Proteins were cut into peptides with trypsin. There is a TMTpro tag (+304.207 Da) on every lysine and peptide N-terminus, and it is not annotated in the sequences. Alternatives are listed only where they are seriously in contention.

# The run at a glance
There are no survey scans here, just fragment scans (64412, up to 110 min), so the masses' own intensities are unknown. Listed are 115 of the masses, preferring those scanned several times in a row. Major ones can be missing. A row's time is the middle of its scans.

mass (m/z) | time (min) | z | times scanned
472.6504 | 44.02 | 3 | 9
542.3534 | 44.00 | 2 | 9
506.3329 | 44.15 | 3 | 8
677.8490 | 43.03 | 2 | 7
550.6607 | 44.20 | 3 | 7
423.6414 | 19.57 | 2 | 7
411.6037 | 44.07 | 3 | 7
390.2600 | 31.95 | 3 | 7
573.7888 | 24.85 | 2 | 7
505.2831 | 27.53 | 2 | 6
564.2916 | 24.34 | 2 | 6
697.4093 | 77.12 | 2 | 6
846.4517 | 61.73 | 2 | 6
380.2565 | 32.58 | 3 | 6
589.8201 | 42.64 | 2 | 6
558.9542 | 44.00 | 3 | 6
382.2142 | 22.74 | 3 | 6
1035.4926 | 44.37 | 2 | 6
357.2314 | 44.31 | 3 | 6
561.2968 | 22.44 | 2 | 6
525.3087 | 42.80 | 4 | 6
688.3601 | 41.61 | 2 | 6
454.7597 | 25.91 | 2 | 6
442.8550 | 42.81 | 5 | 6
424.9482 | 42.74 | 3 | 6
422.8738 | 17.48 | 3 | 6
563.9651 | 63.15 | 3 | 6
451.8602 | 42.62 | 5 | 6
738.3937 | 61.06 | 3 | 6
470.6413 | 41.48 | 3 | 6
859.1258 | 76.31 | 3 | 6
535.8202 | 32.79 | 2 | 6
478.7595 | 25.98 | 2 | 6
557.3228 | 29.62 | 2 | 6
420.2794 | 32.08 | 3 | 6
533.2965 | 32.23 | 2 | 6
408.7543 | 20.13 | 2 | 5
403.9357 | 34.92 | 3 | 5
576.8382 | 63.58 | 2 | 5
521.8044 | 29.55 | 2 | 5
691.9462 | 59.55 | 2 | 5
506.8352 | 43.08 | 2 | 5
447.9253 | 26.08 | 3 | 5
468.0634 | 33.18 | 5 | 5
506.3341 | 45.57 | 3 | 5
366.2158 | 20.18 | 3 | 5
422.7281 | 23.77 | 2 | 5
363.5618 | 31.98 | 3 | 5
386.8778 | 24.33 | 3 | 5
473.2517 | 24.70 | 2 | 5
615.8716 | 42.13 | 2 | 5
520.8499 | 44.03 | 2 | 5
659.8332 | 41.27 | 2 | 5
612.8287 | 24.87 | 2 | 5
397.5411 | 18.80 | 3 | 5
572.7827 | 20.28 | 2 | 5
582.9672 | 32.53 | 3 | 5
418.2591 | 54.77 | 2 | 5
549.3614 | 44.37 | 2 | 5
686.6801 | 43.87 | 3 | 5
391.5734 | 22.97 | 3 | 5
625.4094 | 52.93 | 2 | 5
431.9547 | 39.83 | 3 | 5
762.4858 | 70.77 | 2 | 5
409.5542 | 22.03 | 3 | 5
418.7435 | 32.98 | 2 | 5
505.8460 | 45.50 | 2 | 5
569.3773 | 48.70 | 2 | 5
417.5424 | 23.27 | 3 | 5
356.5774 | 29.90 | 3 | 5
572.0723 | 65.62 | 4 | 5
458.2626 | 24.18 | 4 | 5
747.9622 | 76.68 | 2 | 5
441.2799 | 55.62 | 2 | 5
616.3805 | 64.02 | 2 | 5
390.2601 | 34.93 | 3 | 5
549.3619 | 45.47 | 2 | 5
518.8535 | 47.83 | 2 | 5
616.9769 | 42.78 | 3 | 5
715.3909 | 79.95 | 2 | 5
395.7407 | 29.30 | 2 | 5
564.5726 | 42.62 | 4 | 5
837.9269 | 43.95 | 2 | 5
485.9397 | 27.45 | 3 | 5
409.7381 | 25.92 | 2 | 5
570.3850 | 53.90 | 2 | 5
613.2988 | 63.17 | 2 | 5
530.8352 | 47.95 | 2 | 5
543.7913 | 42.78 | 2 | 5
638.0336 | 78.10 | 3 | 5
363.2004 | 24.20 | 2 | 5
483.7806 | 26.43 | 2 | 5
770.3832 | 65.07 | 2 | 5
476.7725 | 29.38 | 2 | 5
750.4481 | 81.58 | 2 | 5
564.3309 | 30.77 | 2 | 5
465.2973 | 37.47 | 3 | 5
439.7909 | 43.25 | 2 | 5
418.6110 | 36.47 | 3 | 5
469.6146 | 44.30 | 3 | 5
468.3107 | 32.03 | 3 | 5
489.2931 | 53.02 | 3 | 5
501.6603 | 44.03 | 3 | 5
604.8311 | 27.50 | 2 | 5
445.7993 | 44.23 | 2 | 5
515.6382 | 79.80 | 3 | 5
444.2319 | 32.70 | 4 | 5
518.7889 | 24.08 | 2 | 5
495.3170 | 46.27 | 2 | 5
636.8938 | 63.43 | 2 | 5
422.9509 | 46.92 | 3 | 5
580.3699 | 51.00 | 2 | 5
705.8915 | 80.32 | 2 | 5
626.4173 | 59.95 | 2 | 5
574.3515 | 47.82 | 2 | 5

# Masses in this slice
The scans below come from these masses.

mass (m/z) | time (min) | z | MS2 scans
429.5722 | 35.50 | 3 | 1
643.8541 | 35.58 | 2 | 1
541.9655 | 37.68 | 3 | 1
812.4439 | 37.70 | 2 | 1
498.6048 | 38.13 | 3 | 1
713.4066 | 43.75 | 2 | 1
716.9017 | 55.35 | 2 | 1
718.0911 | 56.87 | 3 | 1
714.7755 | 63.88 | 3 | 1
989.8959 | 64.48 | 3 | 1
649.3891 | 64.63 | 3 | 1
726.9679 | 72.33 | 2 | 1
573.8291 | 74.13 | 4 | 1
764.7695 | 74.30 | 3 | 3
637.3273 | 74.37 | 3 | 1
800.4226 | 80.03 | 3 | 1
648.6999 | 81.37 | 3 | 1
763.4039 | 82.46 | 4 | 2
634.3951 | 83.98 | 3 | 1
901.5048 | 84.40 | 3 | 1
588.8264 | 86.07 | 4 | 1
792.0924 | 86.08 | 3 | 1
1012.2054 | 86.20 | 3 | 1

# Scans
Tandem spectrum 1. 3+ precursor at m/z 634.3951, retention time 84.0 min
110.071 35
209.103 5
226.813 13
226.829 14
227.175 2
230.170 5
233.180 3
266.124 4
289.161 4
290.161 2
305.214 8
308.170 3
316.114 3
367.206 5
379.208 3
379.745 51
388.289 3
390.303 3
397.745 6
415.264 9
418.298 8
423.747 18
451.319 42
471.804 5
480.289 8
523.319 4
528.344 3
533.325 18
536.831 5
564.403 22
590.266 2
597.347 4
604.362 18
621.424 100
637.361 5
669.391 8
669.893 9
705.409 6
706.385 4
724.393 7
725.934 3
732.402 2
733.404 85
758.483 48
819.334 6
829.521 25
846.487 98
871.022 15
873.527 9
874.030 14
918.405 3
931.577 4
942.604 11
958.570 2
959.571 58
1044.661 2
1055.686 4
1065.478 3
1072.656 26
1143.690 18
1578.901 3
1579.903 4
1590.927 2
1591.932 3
Rank 1: LDAELLLAHGLK (confidence 99%)
Peaks accounted for: 451.319 -> y1, 564.403 -> y2, 621.424 -> y3, 758.483 -> y4, 379.745 -> y4(2+), 829.521 -> y5, 415.264 -> y5(2+), 942.604 -> y6, 471.804 -> y6(2+), 1055.686 -> y7, 528.344 -> y7(2+), 418.298 -> b1, 533.325 -> b2, 604.362 -> b3, 733.404 -> b4, 846.487 -> b5, 959.571 -> b6, 1072.656 -> b7, 1143.690 -> b8, 669.391 -> b10(2+), 725.934 -> b11(2+), 390.303 -> a1, 705.409 -> a4, 931.577 -> a6, 1044.661 -> a7, 209.103 -> int AH, 227.175 -> int LL, 266.124 -> int AHG, 308.170 -> int HGL, 316.114 -> int DAE, 379.208 -> int LAHG, 110.071 -> Imm-H, 305.214 -> cleaved tag, 669.893 -> b10(2+) M+1

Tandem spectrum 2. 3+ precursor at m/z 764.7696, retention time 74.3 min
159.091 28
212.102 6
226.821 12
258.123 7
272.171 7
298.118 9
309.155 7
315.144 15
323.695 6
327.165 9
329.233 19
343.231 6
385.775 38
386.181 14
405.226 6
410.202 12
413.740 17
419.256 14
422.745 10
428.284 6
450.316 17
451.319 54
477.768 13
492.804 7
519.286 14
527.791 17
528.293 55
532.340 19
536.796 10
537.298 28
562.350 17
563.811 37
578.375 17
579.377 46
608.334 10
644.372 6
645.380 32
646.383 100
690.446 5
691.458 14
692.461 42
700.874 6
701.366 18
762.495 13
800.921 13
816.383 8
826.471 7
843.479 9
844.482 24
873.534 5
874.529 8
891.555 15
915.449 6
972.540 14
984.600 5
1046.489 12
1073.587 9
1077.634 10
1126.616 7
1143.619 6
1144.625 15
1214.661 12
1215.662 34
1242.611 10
Rank 1: NINPTQTAAWQALQK (confidence 99%)
Peaks accounted for: 451.319 -> y1, 579.377 -> y2, 692.461 -> y3, 891.555 -> y5, 1077.634 -> y6, 419.256 -> b1, 532.340 -> b2, 646.383 -> b3, 844.482 -> b5, 972.540 -> b6, 1073.587 -> b7, 1144.625 -> b8, 1215.662 -> b9, 562.350 -> y2-NH3, 874.529 -> y5-NH3, 826.471 -> b5-H2O, 1126.616 -> b8-H2O, 212.102 -> int NP, 258.123 -> int AW, 309.155 -> int PTQ-H2O, 315.144 -> int WQ, 327.165 -> int PTQ, 386.181 -> int AWQ, 159.091 -> Imm-W

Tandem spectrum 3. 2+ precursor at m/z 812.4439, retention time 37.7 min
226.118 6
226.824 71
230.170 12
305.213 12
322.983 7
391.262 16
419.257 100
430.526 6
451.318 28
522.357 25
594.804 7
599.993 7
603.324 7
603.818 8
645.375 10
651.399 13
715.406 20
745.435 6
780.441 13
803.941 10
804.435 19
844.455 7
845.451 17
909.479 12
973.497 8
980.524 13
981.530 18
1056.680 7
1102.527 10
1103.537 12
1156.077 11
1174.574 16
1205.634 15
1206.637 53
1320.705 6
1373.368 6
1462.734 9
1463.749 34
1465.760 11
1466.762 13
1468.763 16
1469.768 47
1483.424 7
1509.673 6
Rank 1: NPQAEEEAK (confidence 99%)
Peaks accounted for: 451.318 -> y1, 522.357 -> y2, 651.399 -> y3, 780.441 -> y4, 909.479 -> y5, 980.524 -> y6, 1205.634 -> y8, 603.324 -> y8(2+), 419.257 -> b1, 715.406 -> b4, 844.455 -> b5, 973.497 -> b6, 1102.527 -> b7, 594.804 -> y8-NH3(2+), 391.262 -> a1, 803.941 -> p-NH3(2+), 226.118 -> int PQ, 305.213 -> cleaved tag, 1103.537 -> b7 M+1

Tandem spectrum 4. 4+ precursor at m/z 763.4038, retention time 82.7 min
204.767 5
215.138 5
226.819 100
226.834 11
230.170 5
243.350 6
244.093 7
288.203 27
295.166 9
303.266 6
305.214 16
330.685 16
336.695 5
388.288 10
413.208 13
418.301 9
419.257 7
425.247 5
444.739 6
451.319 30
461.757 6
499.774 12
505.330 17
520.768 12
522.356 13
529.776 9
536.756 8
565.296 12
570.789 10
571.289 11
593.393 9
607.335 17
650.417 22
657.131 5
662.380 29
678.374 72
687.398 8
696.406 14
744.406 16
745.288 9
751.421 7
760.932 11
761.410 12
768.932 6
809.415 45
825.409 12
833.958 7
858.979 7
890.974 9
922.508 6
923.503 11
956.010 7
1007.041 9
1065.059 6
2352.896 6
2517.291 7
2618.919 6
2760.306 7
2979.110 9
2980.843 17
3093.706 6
Rank 1: NSTAMLTTFNEVNM[Oxidation]KPIMDLR (confidence 90%); or NSTAM[Oxidation]LTTFNEVNMKPIMDLR (confidence 5%)
Peaks accounted for (top candidate): 288.203 -> y2, 744.406 -> y6, 662.380 -> y8(2+), 768.932 -> y10(2+), 1065.059 -> y15(2+), 419.257 -> b1, 607.335 -> b3, 678.374 -> b4, 809.415 -> b5, 922.508 -> b6, 305.214 -> cleaved tag

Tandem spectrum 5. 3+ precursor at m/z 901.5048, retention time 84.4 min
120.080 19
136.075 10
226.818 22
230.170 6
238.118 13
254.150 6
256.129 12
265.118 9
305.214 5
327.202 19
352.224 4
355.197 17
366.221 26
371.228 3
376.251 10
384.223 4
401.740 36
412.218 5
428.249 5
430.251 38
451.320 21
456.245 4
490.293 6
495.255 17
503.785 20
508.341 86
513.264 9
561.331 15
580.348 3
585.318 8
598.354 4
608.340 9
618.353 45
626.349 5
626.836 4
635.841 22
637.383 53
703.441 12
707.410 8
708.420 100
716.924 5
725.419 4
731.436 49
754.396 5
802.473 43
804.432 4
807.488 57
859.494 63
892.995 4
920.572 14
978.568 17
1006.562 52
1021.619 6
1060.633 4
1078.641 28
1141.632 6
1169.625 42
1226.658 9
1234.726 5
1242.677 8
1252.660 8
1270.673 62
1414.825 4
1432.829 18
Rank 1: AGGAGIAGFYTPTGVGTLVAEGK (confidence 99%)
Peaks accounted for: 451.320 -> y1, 508.341 -> y2, 637.383 -> y3, 708.420 -> y4, 807.488 -> y5, 920.572 -> y6, 1021.619 -> y7, 1078.641 -> y8, 1234.726 -> y10, 1432.829 -> y12, 716.924 -> y12(2+), 376.251 -> b1, 490.293 -> b3, 561.331 -> b4, 618.353 -> b5, 731.436 -> b6, 802.473 -> b7, 859.494 -> b8, 1006.562 -> b9, 1169.625 -> b10, 1270.673 -> b11, 1060.633 -> y8-H2O, 580.348 -> y9-H2O(2+), 1414.825 -> y12-H2O, 1252.660 -> b11-H2O, 703.441 -> a6, 978.568 -> a9, 1141.632 -> a10, 1242.677 -> a11, 238.118 -> int PTG-H2O, 256.129 -> int PTG, 265.118 -> int YT, 355.197 -> int PTGV, 371.228 -> int VGTL, 412.218 -> int PTGVG, 513.264 -> int PTGVGT, 120.080 -> Imm-F, 136.075 -> Imm-Y, 305.214 -> cleaved tag

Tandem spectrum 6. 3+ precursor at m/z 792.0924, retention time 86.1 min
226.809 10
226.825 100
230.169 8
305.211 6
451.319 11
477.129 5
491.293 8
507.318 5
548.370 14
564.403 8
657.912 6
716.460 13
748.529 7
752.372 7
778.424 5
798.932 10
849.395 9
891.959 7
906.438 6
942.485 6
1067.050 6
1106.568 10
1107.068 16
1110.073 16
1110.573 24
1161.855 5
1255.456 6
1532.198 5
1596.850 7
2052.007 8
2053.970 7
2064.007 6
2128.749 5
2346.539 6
Rank 1: WTWPAGENDGSVALLK with a sodium ion in place of a proton (+21.982 Da); the site is not settled (confidence 40%)
Peaks accounted for: 451.319 -> y1, 564.403 -> y2, 748.529 -> y4, 1596.850 -> y13, 798.932 -> y13(2+), 891.959 -> y14(2+), 942.485 -> y15(2+), 491.293 -> b1, 778.424 -> b3, 305.211 -> cleaved tag

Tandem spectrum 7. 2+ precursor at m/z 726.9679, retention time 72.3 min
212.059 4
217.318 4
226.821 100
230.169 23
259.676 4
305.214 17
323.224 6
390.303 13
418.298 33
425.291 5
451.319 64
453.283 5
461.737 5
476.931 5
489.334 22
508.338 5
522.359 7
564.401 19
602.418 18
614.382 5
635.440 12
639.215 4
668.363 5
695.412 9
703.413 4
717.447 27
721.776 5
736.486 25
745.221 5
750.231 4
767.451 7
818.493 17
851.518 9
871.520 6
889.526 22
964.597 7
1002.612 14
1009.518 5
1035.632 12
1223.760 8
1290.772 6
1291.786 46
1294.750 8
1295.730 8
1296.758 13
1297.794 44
Rank 1: LALDTAIK (confidence 99%)
Peaks accounted for: 451.319 -> y1, 564.401 -> y2, 635.440 -> y3, 736.486 -> y4, 851.518 -> y5, 964.597 -> y6, 1035.632 -> y7, 418.298 -> b1, 489.334 -> b2, 602.418 -> b3, 717.447 -> b4, 818.493 -> b5, 889.526 -> b6, 1002.612 -> b7, 871.520 -> b6-H2O, 390.303 -> a1, 305.214 -> cleaved tag

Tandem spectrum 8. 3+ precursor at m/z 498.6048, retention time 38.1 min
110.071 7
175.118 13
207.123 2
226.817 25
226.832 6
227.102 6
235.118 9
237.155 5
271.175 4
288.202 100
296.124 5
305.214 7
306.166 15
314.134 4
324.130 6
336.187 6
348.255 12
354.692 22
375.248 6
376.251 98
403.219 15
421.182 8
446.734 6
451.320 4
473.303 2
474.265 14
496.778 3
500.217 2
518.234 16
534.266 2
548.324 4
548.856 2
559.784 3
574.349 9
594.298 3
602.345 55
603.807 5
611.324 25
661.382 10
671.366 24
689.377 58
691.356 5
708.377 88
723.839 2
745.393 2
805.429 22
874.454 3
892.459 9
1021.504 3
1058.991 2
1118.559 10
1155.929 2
Rank 1: APESPPHADIR (confidence 99%)
Peaks accounted for: 175.118 -> y1, 288.202 -> y2, 474.265 -> y4, 611.324 -> y5, 306.166 -> y5(2+), 708.377 -> y6, 354.692 -> y6(2+), 805.429 -> y7, 403.219 -> y7(2+), 892.459 -> y8, 446.734 -> y8(2+), 1021.504 -> y9, 1118.559 -> y10, 559.784 -> y10(2+), 376.251 -> b1, 473.303 -> b2, 602.345 -> b3, 689.377 -> b4, 603.807 -> b9(2+), 271.175 -> y2-NH3, 594.298 -> y5-NH3, 691.356 -> y6-NH3, 874.454 -> y8-H2O, 671.366 -> b4-H2O, 348.255 -> a1, 574.349 -> a3, 661.382 -> a4, 207.123 -> int PH-CO, 227.102 -> int PE, 235.118 -> int PH, 296.124 -> int PES-H2O, 314.134 -> int PES, 324.130 -> int HAD, 421.182 -> int PHAD, 518.234 -> int PPHAD, 534.266 -> int PHADI, 110.071 -> Imm-H, 305.214 -> cleaved tag

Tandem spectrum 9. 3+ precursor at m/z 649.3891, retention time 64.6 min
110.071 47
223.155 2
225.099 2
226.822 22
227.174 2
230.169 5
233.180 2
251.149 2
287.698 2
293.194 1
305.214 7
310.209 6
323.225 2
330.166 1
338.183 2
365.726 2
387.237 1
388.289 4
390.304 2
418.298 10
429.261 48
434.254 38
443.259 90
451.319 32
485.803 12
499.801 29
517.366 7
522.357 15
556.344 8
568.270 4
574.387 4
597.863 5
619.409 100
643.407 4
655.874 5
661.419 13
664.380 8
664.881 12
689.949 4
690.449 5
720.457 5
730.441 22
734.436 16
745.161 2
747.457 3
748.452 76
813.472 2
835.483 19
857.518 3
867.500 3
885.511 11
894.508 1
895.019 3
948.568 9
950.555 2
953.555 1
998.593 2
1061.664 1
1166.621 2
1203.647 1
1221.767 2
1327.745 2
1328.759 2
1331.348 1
Rank 1: LVGSSHLLTDPAK (confidence 99%)
Peaks accounted for: 451.319 -> y1, 522.357 -> y2, 619.409 -> y3, 310.209 -> y3(2+), 734.436 -> y4, 835.483 -> y5, 948.568 -> y6, 418.298 -> b1, 517.366 -> b2, 574.387 -> b3, 661.419 -> b4, 748.452 -> b5, 885.511 -> b6, 443.259 -> b6(2+), 998.593 -> b7, 499.801 -> b7(2+), 556.344 -> b8(2+), 1327.745 -> b10, 664.380 -> b10(2+), 643.407 -> b4-H2O, 730.441 -> b5-H2O, 867.500 -> b6-H2O, 434.254 -> b6-H2O(2+), 597.863 -> b9-H2O(2+), 390.304 -> a1, 720.457 -> a5, 857.518 -> a6, 223.155 -> int HL-CO, 225.099 -> int SH, 227.174 -> int LL, 251.149 -> int HL, 330.166 -> int LTD, 338.183 -> int SHL, 110.071 -> Imm-H, 305.214 -> cleaved tag, 664.881 -> b10(2+) M+1, 1328.759 -> b10 M+1

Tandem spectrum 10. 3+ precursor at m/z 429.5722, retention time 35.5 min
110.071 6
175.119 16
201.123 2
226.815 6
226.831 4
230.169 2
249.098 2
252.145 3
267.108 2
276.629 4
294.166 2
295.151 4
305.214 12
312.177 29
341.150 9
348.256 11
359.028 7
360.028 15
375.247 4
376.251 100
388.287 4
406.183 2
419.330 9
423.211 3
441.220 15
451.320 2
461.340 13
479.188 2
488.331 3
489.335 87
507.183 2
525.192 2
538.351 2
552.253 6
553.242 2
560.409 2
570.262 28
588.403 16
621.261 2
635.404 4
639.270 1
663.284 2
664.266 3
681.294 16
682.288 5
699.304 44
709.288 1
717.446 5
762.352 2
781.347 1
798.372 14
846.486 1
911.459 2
Rank 1: AIVEEEHR (confidence 99%)
Peaks accounted for: 175.119 -> y1, 312.177 -> y2, 441.220 -> y3, 570.262 -> y4, 699.304 -> y5, 798.372 -> y6, 911.459 -> y7, 376.251 -> b1, 489.335 -> b2, 588.403 -> b3, 717.446 -> b4, 846.486 -> b5, 294.166 -> y2-H2O, 295.151 -> y2-NH3, 423.211 -> y3-H2O, 552.253 -> y4-H2O, 276.629 -> y4-H2O(2+), 681.294 -> y5-H2O, 341.150 -> y5-H2O(2+), 781.347 -> y6-NH3, 348.256 -> a1, 461.340 -> a2, 560.409 -> a3, 249.098 -> int EH-H2O, 267.108 -> int EH, 525.192 -> int EEEH, 110.071 -> Imm-H, 305.214 -> cleaved tag

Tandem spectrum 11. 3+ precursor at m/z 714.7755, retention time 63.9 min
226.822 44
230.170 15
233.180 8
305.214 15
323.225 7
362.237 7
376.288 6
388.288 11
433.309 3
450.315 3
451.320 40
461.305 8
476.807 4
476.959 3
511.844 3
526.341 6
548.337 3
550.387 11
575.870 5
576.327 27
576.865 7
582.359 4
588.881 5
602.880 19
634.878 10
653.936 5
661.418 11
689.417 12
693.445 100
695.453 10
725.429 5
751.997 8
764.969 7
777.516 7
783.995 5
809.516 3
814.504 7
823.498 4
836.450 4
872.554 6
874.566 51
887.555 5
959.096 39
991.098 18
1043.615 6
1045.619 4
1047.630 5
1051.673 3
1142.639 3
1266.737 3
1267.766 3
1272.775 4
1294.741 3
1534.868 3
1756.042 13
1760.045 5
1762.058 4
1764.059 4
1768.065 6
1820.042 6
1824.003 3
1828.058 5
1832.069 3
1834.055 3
Rank 1: GVDIM[Oxidation]KPGGLVK (confidence 99%)
Peaks accounted for: 451.320 -> y1, 550.387 -> y2, 777.516 -> y5, 874.566 -> y6, 653.936 -> y7(2+), 783.995 -> y9(2+), 362.237 -> b1, 461.305 -> b2, 576.327 -> b3, 689.417 -> b4, 836.450 -> b5, 634.878 -> b6(2+), 751.997 -> y9-CH4SO(2+), 1764.059 -> y11-NH3, 433.309 -> a2, 548.337 -> a3, 661.418 -> a4, 693.445 -> p-CH4SO(3+), 305.214 -> cleaved tag

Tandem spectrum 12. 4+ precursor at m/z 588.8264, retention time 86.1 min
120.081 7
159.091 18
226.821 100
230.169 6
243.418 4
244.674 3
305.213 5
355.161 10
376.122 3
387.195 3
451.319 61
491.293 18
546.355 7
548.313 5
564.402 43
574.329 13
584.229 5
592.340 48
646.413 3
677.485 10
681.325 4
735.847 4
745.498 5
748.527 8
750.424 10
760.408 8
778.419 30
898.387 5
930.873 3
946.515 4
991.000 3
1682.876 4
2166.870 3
Rank 1: WTWPAGENDGSVALLK (confidence 99%)
Peaks accounted for: 451.319 -> y1, 564.402 -> y2, 677.485 -> y3, 748.527 -> y4, 491.293 -> b1, 592.340 -> b2, 778.419 -> b3, 946.515 -> b5, 574.329 -> b2-H2O, 760.408 -> b3-H2O, 750.424 -> a3, 355.161 -> int PAGE, 584.229 -> int PAGEND, 159.091 -> Imm-W, 305.213 -> cleaved tag

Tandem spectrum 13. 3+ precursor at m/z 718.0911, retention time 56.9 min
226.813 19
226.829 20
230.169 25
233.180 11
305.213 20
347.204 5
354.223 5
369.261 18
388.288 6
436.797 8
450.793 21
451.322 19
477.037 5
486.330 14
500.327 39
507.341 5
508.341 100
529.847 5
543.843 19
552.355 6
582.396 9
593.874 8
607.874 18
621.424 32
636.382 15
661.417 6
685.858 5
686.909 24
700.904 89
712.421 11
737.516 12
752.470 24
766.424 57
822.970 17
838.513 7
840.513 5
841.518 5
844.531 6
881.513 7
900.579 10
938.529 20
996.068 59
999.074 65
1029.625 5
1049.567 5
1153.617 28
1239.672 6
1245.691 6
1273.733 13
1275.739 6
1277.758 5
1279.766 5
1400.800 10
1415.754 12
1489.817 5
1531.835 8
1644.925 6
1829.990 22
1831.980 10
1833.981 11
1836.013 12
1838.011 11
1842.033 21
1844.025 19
Rank 1: KYVSQGEMIGK (confidence 99%)
Peaks accounted for: 451.322 -> y1, 508.341 -> y2, 621.424 -> y3, 752.470 -> y4, 881.513 -> y5, 938.529 -> y6, 1153.617 -> y8, 1415.754 -> y10, 737.516 -> b1, 369.261 -> b1(2+), 900.579 -> b2, 450.793 -> b2(2+), 500.327 -> b3(2+), 543.843 -> b4(2+), 607.874 -> b5(2+), 636.382 -> b6(2+), 1400.800 -> b7, 700.904 -> b7(2+), 1531.835 -> b8, 766.424 -> b8(2+), 1644.925 -> b9, 822.970 -> b9(2+), 1049.567 -> y7-NH3, 712.421 -> p-NH3(3+), 305.213 -> cleaved tag

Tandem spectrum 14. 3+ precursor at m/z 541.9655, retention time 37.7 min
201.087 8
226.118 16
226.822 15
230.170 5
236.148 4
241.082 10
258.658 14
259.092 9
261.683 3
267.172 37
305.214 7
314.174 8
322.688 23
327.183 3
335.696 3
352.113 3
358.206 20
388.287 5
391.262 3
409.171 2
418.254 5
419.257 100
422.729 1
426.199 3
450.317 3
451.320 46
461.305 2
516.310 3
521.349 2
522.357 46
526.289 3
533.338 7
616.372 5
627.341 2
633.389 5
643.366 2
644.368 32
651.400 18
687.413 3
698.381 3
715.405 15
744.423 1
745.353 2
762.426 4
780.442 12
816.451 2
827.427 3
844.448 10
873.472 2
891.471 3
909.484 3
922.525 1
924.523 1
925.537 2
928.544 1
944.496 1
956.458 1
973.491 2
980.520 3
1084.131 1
Same neutral mass as scan 3, at another charge and at about the same time. Shared peaks include that scan's b5, b6, y1, y2, y3, y4, y5 and y6.
Rank 1: NPQAEEEAK (confidence 99%)
Peaks accounted for: 451.320 -> y1, 522.357 -> y2, 261.683 -> y2(2+), 651.400 -> y3, 780.442 -> y4, 909.484 -> y5, 980.520 -> y6, 419.257 -> b1, 516.310 -> b2, 644.368 -> b3, 715.405 -> b4, 844.448 -> b5, 973.491 -> b6, 633.389 -> y3-H2O, 762.426 -> y4-H2O, 891.471 -> y5-H2O, 627.341 -> b3-NH3, 698.381 -> b4-NH3, 827.427 -> b5-NH3, 956.458 -> b6-NH3, 391.262 -> a1, 616.372 -> a3, 687.413 -> a4, 816.451 -> a5, 201.087 -> int AE, 226.118 -> int PQ, 241.082 -> int EE-H2O, 259.092 -> int EE, 426.199 -> int PQAE, 305.214 -> cleaved tag

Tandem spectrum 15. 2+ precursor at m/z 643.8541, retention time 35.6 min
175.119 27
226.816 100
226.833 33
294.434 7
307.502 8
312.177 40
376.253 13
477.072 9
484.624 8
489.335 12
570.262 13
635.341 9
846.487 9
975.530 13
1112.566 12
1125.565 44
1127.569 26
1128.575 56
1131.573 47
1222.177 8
Same neutral mass as scan 10, at another charge and at about the same time. The peaks in common include that scan's b1, b2, b5, y1, y2 and y4.
Rank 1: AIVEEEHR (confidence 99%)
Peaks accounted for: 175.119 -> y1, 312.177 -> y2, 570.262 -> y4, 376.253 -> b1, 489.335 -> b2, 846.487 -> b5, 975.530 -> b6, 635.341 -> p-NH3(2+)

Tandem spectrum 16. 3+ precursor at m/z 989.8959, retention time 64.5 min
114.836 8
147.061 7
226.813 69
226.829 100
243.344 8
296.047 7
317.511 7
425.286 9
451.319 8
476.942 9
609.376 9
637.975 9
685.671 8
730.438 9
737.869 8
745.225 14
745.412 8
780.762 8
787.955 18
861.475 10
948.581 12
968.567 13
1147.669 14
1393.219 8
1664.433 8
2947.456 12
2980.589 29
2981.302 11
Rank 1: KIETHLEDM[Oxidation]VAQANAQLK (confidence 90%)
Peaks accounted for: 451.319 -> y1, 948.581 -> y6, 1147.669 -> y8, 609.376 -> b5(2+), 730.438 -> b7(2+), 787.955 -> b8(2+), 861.475 -> b9(2+), 968.567 -> p-CH4SO(3+)

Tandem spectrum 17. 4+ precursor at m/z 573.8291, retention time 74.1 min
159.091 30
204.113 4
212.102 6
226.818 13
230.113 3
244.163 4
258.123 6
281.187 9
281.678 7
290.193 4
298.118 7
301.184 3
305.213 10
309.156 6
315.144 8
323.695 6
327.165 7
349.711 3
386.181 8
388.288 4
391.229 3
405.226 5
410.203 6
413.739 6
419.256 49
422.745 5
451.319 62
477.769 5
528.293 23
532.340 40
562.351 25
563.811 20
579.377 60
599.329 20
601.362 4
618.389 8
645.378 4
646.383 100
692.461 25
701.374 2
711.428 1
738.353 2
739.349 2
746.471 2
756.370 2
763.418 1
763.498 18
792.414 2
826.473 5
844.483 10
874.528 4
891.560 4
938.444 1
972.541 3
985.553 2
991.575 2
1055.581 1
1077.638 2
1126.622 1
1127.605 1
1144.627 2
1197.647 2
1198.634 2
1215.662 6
The same neutral mass as scan 2, at another charge and at about the same time. The peaks in common include that scan's b6, b8, b9, y1, y2, y3, y5 and y6.
Rank 1: NINPTQTAAWQALQK (confidence 99%)
Peaks accounted for: 451.319 -> y1, 579.377 -> y2, 290.193 -> y2(2+), 692.461 -> y3, 763.498 -> y4, 891.560 -> y5, 1077.638 -> y6, 419.256 -> b1, 532.340 -> b2, 646.383 -> b3, 844.483 -> b5, 972.541 -> b6, 1144.627 -> b8, 1215.662 -> b9, 562.351 -> y2-NH3, 281.678 -> y2-NH3(2+), 746.471 -> y4-NH3, 874.528 -> y5-NH3, 826.473 -> b5-H2O, 1055.581 -> b7-H2O, 1126.622 -> b8-H2O, 1127.605 -> b8-NH3, 1197.647 -> b9-H2O, 1198.634 -> b9-NH3, 618.389 -> a3, 212.102 -> int NP, 230.113 -> int TQ, 258.123 -> int AW, 309.156 -> int PTQ-H2O, 315.144 -> int WQ, 327.165 -> int PTQ, 386.181 -> int AWQ, 159.091 -> Imm-W, 305.213 -> cleaved tag

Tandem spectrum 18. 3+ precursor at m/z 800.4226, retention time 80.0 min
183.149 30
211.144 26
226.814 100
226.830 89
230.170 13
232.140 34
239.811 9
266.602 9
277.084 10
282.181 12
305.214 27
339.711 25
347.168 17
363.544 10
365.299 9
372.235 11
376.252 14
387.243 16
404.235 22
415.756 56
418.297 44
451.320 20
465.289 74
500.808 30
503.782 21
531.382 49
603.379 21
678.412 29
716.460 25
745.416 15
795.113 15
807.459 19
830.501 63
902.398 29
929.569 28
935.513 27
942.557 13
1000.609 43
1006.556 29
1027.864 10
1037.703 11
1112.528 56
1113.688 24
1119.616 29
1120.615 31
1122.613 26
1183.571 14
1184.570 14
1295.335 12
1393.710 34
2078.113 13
Rank 1: ILM[Oxidation]EQAPIAPIYQYTN[Deamidated]GR (confidence 95%)
Peaks accounted for: 232.140 -> y2, 347.168 -> y3, 902.398 -> y7, 1112.528 -> y9, 1183.571 -> y10, 1393.710 -> y12, 418.297 -> b1, 531.382 -> b2, 678.412 -> b3, 807.459 -> b4, 935.513 -> b5, 1006.556 -> b6, 942.557 -> b6-CH4SO, 282.181 -> int API, 305.214 -> cleaved tag, 1184.570 -> y10 M+1

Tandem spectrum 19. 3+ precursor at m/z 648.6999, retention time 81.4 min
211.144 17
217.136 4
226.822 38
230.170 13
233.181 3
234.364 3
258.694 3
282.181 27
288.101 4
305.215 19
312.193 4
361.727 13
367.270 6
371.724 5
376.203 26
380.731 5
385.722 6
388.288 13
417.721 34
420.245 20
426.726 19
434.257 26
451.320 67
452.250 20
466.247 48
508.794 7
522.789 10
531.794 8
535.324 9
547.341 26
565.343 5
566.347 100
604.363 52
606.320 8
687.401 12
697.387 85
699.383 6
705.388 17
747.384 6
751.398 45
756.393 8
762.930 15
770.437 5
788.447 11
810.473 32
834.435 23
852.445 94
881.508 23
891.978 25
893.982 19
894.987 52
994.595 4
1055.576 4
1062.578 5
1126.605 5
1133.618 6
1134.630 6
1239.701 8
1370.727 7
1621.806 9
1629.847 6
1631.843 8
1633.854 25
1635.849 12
Rank 1: DWVLAFADRDK (confidence 90%)
Peaks accounted for: 451.320 -> y1, 566.347 -> y2, 361.727 -> y3(2+), 1055.576 -> y6, 1126.605 -> y7, 1239.701 -> y8, 762.930 -> y10(2+), 420.245 -> b1, 606.320 -> b2, 705.388 -> b3, 747.384 -> b10(2+), 305.215 -> cleaved tag
Likely co-fragmented peptide: EIGM[Oxidation]TPLALMDK [z=3] - 547.341 -> b2, 604.363 -> b3, 697.387 -> y3, 751.398 -> b4, 810.473 -> y4, 852.445 -> b5, 881.508 -> y5, 994.595 -> y6, 1062.578 -> b7, 1133.618 -> b8

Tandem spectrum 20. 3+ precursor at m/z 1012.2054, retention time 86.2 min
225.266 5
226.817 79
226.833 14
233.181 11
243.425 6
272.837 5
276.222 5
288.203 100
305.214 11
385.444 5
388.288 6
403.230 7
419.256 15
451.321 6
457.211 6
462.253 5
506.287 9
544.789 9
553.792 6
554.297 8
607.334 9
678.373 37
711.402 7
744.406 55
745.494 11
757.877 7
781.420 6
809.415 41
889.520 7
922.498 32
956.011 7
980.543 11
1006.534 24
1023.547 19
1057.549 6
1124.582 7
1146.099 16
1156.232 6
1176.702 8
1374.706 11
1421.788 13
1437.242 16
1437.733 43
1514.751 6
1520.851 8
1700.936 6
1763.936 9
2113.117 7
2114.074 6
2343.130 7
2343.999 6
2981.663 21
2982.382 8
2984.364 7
Relative to scan 4, the neutral mass is about 15.99 Da lighter. Shared peaks include that scan's b1, b3, b4, b5, b6, y2 and y6.
Rank 1: NSTAMLTTFNEVNMKPIMDLR (confidence 99%)
Peaks accounted for: 288.203 -> y2, 403.230 -> y3, 744.406 -> y6, 1176.702 -> y7, 1421.788 -> y9, 711.402 -> y9(2+), 1520.851 -> y10, 1763.936 -> y12, 956.011 -> y13(2+), 1006.534 -> y14(2+), 2113.117 -> y15, 419.256 -> b1, 506.287 -> b2, 607.334 -> b3, 678.373 -> b4, 809.415 -> b5, 922.498 -> b6, 1023.547 -> b7, 1124.582 -> b8, 1514.751 -> b11, 1146.099 -> b15(2+), 781.420 -> a5, 457.211 -> int PIMD, 305.214 -> cleaved tag

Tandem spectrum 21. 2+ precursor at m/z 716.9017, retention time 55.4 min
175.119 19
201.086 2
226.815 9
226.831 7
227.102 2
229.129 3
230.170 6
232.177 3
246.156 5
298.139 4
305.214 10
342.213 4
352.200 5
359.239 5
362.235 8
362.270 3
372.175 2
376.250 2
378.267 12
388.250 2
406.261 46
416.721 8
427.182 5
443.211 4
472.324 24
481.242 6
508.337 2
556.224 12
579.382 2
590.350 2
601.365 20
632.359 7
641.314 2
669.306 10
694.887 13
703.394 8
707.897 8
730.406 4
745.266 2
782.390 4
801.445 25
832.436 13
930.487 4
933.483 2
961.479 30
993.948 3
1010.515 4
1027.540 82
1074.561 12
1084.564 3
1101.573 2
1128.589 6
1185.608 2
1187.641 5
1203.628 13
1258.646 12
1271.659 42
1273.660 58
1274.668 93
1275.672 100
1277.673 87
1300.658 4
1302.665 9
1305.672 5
Rank 1: TPEAEEIIAR (confidence 99%)
Peaks accounted for: 175.119 -> y1, 246.156 -> y2, 359.239 -> y3, 472.324 -> y4, 601.365 -> y5, 730.406 -> y6, 801.445 -> y7, 930.487 -> y8, 1027.540 -> y9, 406.261 -> b1, 632.359 -> b3, 703.394 -> b4, 832.436 -> b5, 961.479 -> b6, 1074.561 -> b7, 1187.641 -> b8, 229.129 -> y2-NH3, 342.213 -> y3-NH3, 1010.515 -> y9-NH3, 378.267 -> a1, 933.483 -> a6, 707.897 -> p-H2O(2+), 298.139 -> int PEA, 372.175 -> int EEI, 427.182 -> int PEAE, 443.211 -> int AEEI, 556.224 -> int PEAEE, 669.306 -> int PEAEEI, 305.214 -> cleaved tag

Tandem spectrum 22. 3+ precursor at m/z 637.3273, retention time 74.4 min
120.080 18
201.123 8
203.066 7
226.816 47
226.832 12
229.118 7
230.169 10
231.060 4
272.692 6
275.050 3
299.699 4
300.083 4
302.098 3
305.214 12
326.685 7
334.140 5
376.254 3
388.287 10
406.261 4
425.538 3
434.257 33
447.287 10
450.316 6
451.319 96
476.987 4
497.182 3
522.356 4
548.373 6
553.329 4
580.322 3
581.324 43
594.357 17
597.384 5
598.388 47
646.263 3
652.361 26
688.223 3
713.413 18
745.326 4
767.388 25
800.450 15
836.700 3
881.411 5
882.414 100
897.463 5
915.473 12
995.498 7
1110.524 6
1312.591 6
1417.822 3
Rank 1: EFADN[Deamidated]LDSDFK (confidence 99%)
Peaks accounted for: 451.319 -> y1, 598.388 -> y2, 299.699 -> y2(2+), 713.413 -> y3, 800.450 -> y4, 915.473 -> y5, 434.257 -> b1, 581.324 -> b2, 652.361 -> b3, 767.388 -> b4, 882.414 -> b5, 995.498 -> b6, 1110.524 -> b7, 1312.591 -> b9, 897.463 -> y5-H2O, 406.261 -> a1, 553.329 -> a2, 201.123 -> int N[Deamidated]L-CO, 203.066 -> int DS, 229.118 -> int N[Deamidated]L, 231.060 -> int DN[Deamidated], 302.098 -> int ADN[Deamidated], 334.140 -> int FAD, 120.080 -> Imm-F, 305.214 -> cleaved tag

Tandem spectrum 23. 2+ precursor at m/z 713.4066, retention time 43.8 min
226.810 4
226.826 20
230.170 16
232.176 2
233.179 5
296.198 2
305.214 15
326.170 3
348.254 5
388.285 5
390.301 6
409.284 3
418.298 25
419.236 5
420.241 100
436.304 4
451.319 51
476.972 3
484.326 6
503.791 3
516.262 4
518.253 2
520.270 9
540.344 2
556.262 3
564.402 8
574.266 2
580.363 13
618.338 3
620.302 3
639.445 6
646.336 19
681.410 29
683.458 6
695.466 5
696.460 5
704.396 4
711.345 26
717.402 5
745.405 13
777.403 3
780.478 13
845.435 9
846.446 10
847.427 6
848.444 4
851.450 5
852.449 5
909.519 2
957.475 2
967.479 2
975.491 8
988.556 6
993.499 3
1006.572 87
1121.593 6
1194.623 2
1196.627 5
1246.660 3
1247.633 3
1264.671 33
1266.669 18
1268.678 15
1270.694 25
Rank 1: DPEVTEK (confidence 99%)
Peaks accounted for: 451.319 -> y1, 580.363 -> y2, 681.410 -> y3, 780.478 -> y4, 909.519 -> y5, 1006.572 -> y6, 503.791 -> y6(2+), 420.241 -> b1, 646.336 -> b3, 745.405 -> b4, 846.446 -> b5, 975.491 -> b6, 988.556 -> y6-H2O, 957.475 -> b6-H2O, 618.338 -> a3, 704.396 -> p-H2O(2+), 326.170 -> int PEV, 556.262 -> int PEVTE, 305.214 -> cleaved tag

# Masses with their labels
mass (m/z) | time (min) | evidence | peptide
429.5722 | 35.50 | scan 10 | AIVEEEHR
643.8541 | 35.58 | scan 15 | AIVEEEHR
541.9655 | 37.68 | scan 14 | NPQAEEEAK
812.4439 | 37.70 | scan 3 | NPQAEEEAK
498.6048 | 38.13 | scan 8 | APESPPHADIR
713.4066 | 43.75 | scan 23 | DPEVTEK
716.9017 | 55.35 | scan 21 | TPEAEEIIAR
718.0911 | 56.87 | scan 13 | KYVSQGEMIGK
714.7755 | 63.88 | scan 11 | GVDIM[Oxidation]KPGGLVK
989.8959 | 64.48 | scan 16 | KIETHLEDM[Oxidation]VAQANAQLK
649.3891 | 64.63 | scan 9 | LVGSSHLLTDPAK
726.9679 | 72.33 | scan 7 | LALDTAIK
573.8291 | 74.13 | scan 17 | NINPTQTAAWQALQK
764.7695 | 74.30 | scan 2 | NINPTQTAAWQALQK
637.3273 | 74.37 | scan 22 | EFADN[Deamidated]LDSDFK
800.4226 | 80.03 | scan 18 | ILM[Oxidation]EQAPIAPIYQYTN[Deamidated]GR
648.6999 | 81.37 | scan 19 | DWVLAFADRDK
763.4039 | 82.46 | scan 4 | NSTAMLTTFNEVNM[Oxidation]KPIMDLR (site uncertain)
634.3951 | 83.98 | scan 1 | LDAELLLAHGLK
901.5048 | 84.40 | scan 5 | AGGAGIAGFYTPTGVGTLVAEGK
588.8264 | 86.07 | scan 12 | WTWPAGENDGSVALLK
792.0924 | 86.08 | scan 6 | WTWPAGENDGSVALLK with a sodium ion in place of a proton (+21.982 Da); the site is not settled (only a guess)
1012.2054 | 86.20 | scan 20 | NSTAMLTTFNEVNMKPIMDLR